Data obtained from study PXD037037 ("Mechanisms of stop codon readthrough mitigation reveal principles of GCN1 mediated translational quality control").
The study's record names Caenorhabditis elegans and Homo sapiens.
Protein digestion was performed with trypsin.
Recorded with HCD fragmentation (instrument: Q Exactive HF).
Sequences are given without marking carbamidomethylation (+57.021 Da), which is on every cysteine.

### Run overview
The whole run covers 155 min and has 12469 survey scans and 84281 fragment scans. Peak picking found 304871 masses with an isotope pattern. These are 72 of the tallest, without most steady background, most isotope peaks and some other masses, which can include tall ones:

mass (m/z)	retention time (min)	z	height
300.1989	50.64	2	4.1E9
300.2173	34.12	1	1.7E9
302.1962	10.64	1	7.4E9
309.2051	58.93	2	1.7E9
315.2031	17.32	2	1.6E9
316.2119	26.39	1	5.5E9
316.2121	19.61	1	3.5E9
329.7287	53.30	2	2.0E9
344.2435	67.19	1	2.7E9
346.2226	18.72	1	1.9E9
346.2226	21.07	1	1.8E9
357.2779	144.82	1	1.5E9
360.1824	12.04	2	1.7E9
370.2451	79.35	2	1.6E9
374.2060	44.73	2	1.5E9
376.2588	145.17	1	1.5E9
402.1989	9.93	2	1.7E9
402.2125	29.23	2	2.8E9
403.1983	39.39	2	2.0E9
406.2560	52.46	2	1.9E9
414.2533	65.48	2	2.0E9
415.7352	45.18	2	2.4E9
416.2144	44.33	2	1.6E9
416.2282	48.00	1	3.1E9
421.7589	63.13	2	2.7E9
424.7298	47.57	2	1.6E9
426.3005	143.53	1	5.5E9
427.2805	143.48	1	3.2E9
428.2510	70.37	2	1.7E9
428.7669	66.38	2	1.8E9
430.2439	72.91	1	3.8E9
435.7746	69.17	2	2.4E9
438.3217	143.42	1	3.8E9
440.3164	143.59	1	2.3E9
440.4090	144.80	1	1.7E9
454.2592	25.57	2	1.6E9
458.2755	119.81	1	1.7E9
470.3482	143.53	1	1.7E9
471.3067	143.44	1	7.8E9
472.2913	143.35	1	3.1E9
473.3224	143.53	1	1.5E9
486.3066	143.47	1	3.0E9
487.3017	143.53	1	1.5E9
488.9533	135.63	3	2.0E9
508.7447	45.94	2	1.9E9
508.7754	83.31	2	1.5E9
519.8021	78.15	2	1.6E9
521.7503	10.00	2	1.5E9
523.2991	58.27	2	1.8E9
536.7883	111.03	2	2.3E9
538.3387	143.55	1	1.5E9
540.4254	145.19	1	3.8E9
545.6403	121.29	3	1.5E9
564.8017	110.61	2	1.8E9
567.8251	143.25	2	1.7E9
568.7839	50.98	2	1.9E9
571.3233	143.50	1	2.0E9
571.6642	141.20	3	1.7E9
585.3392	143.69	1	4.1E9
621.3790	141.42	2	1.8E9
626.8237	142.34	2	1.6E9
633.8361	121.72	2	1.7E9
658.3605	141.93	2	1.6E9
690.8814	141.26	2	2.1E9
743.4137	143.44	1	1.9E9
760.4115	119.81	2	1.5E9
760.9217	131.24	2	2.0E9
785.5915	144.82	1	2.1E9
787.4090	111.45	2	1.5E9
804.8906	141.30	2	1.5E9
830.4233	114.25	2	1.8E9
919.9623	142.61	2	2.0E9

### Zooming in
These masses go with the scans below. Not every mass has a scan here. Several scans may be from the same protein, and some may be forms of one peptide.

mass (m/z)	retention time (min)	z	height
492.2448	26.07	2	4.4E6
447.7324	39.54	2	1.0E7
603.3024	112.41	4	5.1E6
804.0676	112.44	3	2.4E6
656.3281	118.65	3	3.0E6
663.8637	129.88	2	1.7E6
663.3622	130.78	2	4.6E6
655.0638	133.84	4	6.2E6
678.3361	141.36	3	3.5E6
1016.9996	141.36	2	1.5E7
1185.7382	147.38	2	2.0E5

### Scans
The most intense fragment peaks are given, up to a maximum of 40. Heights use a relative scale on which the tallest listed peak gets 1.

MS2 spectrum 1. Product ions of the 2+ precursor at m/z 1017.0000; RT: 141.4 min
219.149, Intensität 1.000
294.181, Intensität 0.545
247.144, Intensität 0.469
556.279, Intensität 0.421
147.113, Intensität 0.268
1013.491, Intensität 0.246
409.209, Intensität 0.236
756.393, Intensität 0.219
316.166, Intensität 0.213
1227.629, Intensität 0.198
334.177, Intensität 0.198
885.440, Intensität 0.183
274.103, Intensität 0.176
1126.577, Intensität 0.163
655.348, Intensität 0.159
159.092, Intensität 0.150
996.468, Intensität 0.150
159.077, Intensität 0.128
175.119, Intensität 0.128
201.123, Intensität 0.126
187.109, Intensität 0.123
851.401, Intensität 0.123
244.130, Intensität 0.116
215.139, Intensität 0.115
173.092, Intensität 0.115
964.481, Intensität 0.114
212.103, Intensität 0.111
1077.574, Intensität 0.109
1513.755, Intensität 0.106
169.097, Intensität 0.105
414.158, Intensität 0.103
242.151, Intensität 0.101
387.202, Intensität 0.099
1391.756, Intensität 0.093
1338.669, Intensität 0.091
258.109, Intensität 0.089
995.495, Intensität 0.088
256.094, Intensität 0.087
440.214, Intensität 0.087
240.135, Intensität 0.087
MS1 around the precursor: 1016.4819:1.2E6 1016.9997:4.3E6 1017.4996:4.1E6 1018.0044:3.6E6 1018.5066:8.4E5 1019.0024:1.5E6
Peak labels:
- y_1 +K, 147.113
- y_2 +F, 294.181
- y_3 +D, 409.209
- y_4 +F, 556.279
- y_5 +V, 655.348
- y_6 +T, 756.393
- y_7 +E, 885.440
- y_8 +Q, 1013.491
- y_9 +I, 1126.577
- y_10 +T, 1227.629
- y_13 +GTQ, 1513.755
- b_2 +FV, 247.144
- b_3 +S, 334.177
- y_8-H2O, 995.495
- y_8-NH3, 996.468
- y_11-NH3, 1338.669
- b_3-H2O, 316.166
- b_4-H2O, 387.202
- a_2, 219.149
- internal SA, 159.077
- internal VS-H2O, 169.097
- internal VS, 187.109
- internal TV, 201.123
- internal TI, 215.139
- internal IQ, 242.151
- internal SAD-H2O, 256.094
- internal QE, 258.109
- internal SAD, 274.103
Suggested sequence: FVSADGTQTIQETVFDFK
P(correct): 99%
Protein: Isocitrate dehydrogenase [NADP] (idh-1, H9G2T4)

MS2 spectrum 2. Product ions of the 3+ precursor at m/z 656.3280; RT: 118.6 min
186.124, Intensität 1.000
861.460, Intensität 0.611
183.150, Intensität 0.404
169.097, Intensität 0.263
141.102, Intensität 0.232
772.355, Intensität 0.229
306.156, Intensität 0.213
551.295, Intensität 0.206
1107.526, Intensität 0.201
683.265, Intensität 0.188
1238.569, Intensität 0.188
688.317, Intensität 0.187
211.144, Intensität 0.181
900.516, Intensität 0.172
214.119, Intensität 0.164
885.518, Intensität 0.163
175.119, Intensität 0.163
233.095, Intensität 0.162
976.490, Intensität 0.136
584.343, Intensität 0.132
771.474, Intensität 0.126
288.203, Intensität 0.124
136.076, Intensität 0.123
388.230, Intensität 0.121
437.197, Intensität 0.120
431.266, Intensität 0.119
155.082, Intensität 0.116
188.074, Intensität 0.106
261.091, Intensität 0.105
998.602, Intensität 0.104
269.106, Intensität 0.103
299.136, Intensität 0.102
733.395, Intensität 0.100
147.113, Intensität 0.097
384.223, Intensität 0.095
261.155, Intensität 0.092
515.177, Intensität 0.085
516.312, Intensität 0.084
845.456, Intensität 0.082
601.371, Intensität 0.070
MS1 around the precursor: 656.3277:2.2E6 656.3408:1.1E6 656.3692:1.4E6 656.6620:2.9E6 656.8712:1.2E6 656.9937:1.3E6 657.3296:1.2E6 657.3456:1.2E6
Peak labels:
- y_1 +R, 175.119
- y_4 +AAA, 388.230
- y_5 +Y, 551.295
- y_8 +PNV, 861.460
- y_9 +D, 976.490
- y_10 +M, 1107.526
- y_11 +M, 1238.569
- y_12^2 +H, 688.317
- y_14^2 +PA, 772.355
- b_2 +NV, 214.119
- a_2, 186.124
- internal PA-CO, 141.102
- internal PA, 169.097
- internal PI-CO, 183.150
- internal PI, 211.144
- internal HM, 269.106
- internal PAH, 306.156
- internal PAHM, 437.197
- internal HMMD, 515.177
- internal PAHMMD, 683.265
- Imm-Y, 136.076
Suggested sequence: NVPIPAHMMDPNVYAAAR
P(correct): 99%
Protein: Regulator of nonsense transcripts 1 (smg-2, O76512)

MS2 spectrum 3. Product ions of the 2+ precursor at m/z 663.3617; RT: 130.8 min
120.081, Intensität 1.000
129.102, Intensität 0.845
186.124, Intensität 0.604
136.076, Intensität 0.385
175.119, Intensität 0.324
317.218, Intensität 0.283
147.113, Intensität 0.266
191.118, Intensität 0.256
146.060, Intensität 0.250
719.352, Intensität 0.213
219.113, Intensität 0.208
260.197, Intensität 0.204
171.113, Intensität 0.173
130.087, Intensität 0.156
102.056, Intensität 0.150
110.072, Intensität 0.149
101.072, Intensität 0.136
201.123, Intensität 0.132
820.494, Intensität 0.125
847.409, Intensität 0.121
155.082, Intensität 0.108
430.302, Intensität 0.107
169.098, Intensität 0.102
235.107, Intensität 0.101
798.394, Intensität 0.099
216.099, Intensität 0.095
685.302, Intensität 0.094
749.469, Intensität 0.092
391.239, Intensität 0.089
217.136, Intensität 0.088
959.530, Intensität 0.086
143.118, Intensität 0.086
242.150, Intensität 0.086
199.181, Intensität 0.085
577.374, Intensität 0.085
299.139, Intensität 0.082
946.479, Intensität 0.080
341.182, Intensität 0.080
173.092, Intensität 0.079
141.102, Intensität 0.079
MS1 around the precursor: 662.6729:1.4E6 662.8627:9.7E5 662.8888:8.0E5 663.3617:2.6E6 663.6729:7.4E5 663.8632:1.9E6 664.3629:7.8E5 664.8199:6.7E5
Peak labels:
- y_2 +KI, 260.197
- y_3 +G, 317.218
- y_4 +L, 430.302
- y_5 +F, 577.374
- y_8 +ATA, 820.494
- b_2 +LG, 171.113
- b_4-H2O, 341.182
- a_2, 143.118
- Imm-F, 120.081
Suggested sequence: LGTSM[Oxidation]ATAFLGKI
P(correct): 99%
Protein: Succinate--CoA ligase [ADP/GDP-forming] subunit alpha, mitochondrial (sucl-1, P53596)

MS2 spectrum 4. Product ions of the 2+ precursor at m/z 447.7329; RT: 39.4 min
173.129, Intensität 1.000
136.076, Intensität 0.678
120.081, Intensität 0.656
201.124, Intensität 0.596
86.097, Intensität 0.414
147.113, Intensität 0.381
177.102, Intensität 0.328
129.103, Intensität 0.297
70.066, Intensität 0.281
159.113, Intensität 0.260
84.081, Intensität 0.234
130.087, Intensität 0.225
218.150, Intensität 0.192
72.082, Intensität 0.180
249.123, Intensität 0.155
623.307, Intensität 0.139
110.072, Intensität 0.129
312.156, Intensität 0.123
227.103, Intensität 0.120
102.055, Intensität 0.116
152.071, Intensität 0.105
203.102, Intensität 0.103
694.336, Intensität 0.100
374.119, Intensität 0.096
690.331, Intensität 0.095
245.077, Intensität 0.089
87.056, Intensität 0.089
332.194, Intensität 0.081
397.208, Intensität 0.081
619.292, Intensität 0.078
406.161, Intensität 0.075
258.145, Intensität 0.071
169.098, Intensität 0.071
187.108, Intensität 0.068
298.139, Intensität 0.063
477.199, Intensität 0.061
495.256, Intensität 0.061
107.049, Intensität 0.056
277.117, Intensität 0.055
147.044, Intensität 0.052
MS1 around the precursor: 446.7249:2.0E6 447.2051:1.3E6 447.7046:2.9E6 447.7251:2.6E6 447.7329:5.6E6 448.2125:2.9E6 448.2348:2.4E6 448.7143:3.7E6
Peak labels:
- y_1 +K, 147.113
- y_2 +A, 218.150
- y_5 +P[Oxidation]EY, 623.307
- y_5^2, 312.156
- y_6 +A, 694.336
- b_2 +SL, 201.124
- y_1-H2O, 129.103
- y_1-NH3, 130.087
- a_2, 173.129
- internal P[Oxidation]EY, 406.161
- internal AP[Oxidation]EY, 477.199
- Imm-P, 70.066
- Imm-K-NH3, 84.081
- Imm-L/I, 86.097
- Imm-E, 102.055
- Imm-Y, 136.076
Suggested sequence: SLAP[Oxidation]EYAK
P(correct): 40%
Protein: Protein disulfide-isomerase 2 (pdi-2, Q17770), if the peptide is right

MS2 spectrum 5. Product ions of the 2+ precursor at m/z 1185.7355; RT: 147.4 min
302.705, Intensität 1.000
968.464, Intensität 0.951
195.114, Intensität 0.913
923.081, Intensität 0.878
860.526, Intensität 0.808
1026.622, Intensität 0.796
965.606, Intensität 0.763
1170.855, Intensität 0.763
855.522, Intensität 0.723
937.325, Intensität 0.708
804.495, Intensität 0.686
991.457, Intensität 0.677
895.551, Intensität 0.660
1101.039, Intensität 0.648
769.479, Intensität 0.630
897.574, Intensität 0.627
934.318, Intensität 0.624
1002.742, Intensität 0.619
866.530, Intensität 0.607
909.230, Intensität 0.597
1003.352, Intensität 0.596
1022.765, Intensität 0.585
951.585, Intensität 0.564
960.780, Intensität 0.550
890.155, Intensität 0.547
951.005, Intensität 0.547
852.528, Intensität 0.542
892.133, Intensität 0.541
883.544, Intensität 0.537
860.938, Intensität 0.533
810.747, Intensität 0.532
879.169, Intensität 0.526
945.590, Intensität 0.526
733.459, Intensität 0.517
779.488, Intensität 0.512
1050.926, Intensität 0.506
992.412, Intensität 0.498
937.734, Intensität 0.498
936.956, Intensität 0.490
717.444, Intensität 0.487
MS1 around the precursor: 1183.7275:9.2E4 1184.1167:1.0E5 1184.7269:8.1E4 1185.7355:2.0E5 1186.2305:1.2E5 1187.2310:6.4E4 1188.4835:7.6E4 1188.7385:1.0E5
Peak labels: none made
Suggested sequence: unknown

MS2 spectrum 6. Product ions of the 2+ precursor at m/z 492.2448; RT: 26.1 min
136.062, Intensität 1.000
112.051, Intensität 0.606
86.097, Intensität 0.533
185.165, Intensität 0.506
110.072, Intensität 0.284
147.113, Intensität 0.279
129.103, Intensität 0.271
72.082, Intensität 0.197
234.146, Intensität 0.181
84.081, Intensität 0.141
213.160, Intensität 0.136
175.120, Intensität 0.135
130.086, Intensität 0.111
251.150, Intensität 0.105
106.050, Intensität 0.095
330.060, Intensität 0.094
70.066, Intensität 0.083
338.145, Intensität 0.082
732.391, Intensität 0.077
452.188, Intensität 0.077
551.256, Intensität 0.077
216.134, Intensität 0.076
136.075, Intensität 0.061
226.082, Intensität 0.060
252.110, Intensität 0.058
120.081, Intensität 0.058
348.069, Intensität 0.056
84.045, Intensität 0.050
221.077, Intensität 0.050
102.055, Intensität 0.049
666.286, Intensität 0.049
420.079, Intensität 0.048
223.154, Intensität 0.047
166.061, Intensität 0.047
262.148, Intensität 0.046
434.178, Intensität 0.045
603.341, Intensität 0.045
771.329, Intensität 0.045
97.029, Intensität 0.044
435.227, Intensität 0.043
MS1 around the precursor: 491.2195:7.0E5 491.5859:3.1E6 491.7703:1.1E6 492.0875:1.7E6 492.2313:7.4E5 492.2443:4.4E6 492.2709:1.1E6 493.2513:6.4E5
Peak labels:
- y_1 +S, 106.050
- y_2 +D, 221.077
- y_7, 771.329
- b_2 +LV, 213.160
- a_2, 185.165
- internal EAH, 338.145
- internal EAHN, 452.188
- Imm-V, 72.082
- Imm-E-H2O, 84.045
- Imm-L/I, 86.097
- Imm-E, 102.055
- Imm-H, 110.072
Suggested sequence: LVEAHNVDS
P(correct): 90%
Protein: Mitochondrial potassium channel ATP-binding subunit (haf-6, Q9BL17)

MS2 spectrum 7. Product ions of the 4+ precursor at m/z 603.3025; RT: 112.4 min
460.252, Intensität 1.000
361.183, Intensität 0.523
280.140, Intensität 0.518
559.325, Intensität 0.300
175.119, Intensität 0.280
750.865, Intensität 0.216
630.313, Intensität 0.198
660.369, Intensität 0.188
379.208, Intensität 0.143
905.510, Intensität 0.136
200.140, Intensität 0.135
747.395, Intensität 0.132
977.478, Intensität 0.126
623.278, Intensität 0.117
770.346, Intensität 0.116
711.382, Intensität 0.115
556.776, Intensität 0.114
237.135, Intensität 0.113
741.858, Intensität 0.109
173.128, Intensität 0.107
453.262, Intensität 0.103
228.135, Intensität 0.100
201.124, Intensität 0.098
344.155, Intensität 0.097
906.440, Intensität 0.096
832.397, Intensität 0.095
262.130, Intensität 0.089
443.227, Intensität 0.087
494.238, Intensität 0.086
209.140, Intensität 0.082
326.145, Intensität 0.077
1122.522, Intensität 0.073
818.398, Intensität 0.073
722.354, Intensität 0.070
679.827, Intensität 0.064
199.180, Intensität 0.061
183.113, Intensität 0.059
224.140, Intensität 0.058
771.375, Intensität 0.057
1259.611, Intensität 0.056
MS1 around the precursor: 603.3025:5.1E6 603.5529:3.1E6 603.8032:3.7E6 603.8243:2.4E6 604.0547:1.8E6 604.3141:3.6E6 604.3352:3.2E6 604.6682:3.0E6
Peak labels:
- y_1 +R, 175.119
- y_3 +GE, 361.183
- y_4 +V, 460.252
- y_5 +V, 559.325
- y_6 +T, 660.369
- y_7 +S, 747.395
- b_3 +AAH, 280.140
- b_4 +V, 379.208
- b_5 +D, 494.238
- b_6 +E, 623.278
- b_7 +F, 770.346
- b_10^2 +VSR, 556.776
- b_11 +F, 1259.611
- b_11^2, 630.313
- b_13^2 +PS, 722.354
- b_14^2 +G, 750.865
- b_15^2 +Y, 832.397
- y_3-NH3, 344.155
- y_4-NH3, 443.227
- b_3-H2O, 262.130
- b_14-H2O^2, 741.858
- internal TV-CO, 173.128
- internal TV-H2O, 183.113
- internal TV, 201.124
- internal HV-CO, 209.140
- internal HV, 237.135
Suggested sequence: AAHVDEFVSRFPSGYSTVVGER
P(correct): 99%
Protein: Mitochondrial potassium channel ATP-binding subunit (haf-6, Q9BL17)

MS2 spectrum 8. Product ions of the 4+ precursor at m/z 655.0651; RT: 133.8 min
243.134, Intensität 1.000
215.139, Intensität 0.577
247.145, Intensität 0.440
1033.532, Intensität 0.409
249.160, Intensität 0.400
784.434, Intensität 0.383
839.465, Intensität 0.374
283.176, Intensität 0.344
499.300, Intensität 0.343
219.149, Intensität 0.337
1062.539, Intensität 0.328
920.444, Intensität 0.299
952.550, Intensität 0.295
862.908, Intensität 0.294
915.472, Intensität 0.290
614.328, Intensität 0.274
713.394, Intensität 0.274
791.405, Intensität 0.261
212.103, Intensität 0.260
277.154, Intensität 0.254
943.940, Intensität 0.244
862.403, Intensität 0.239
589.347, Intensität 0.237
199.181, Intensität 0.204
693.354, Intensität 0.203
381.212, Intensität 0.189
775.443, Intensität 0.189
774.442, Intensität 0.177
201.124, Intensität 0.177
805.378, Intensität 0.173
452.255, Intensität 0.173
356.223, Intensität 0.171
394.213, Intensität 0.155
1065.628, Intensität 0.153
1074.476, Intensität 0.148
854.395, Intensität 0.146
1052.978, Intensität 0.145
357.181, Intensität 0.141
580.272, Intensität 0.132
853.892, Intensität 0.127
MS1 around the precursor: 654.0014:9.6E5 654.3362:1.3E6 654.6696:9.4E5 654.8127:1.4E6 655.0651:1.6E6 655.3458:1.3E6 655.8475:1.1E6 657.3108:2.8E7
Peak labels:
- y_3 +SFK, 381.212
- y_4 +A, 452.255
- y_14^2, 805.378
- y_15^2 +N, 862.403
- y_16^2 +Y, 943.940
- y_18^2 +SM, 1052.978
- b_3 +GPG, 212.103
- y_2-NH3, 277.154
- y_15-NH3^2, 853.892
- y_15-NH3^2 isotope, 854.395
- y_15^2 isotope, 862.908
Suggested sequence: GPGVSLSMYNTDDSIRDFAHASFK selected as M+2
P(correct): 90%
Protein: Isocitrate dehydrogenase [NADP] (idh-1, H9G2T4)

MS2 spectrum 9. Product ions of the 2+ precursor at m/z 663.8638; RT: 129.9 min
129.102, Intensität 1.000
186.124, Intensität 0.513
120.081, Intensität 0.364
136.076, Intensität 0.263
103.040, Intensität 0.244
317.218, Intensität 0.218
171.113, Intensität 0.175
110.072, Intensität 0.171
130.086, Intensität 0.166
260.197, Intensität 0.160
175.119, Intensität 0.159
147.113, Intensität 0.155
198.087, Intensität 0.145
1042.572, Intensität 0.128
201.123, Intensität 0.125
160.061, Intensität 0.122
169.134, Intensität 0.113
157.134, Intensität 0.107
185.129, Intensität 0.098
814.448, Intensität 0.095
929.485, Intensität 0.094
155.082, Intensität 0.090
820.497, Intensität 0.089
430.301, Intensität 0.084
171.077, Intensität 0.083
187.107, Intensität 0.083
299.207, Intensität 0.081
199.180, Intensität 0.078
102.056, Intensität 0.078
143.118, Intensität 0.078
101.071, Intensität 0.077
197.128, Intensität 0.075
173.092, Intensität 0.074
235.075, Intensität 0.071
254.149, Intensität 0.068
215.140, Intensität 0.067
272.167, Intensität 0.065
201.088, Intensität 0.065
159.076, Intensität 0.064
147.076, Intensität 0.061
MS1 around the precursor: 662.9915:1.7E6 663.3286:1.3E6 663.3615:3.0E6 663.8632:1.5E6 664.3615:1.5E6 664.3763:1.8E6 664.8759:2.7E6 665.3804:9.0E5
Peak labels:
- y_2 +KI, 260.197
- y_3 +G, 317.218
- y_4 +L, 430.301
- y_8, 820.497
- b_2 +LG, 171.113
- y_3-H2O, 299.207
- b_3-H2O, 254.149
- a_2, 143.118
- Imm-F, 120.081
Suggested sequence: LGTSM[Oxidation]ATAFLGKI selected as M+1
P(correct): 90%
Protein: Succinate--CoA ligase [ADP/GDP-forming] subunit alpha, mitochondrial (sucl-1, P53596)

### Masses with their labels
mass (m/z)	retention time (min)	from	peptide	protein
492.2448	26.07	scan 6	LVEAHNVDS	haf-6
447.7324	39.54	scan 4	SLAP[Oxidation]EYAK (only a guess)	pdi-2, if the peptide is right
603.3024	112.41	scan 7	AAHVDEFVSRFPSGYSTVVGER	haf-6
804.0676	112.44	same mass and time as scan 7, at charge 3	AAHVDEFVSRFPSGYSTVVGER	haf-6
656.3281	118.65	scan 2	NVPIPAHMMDPNVYAAAR	smg-2
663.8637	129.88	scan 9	LGTSM[Oxidation]ATAFLGKI selected as M+1	sucl-1
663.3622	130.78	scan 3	LGTSM[Oxidation]ATAFLGKI	sucl-1
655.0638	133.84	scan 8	GPGVSLSMYNTDDSIRDFAHASFK selected as M+2	idh-1
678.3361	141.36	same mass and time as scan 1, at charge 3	FVSADGTQTIQETVFDFK	idh-1
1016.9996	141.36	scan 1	FVSADGTQTIQETVFDFK	idh-1
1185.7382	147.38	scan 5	unassigned	-

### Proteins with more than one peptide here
- Scans 1 and 8: 2 peptides of Isocitrate dehydrogenase [NADP] (idh-1, H9G2T4). These scans cover residues 180-221 of its 435 residues.
- Scans 6 and 7: 2 peptides of Mitochondrial potassium channel ATP-binding subunit (haf-6, Q9BL17). These scans cover residues 540-561 and 660-668 of its 668 residues.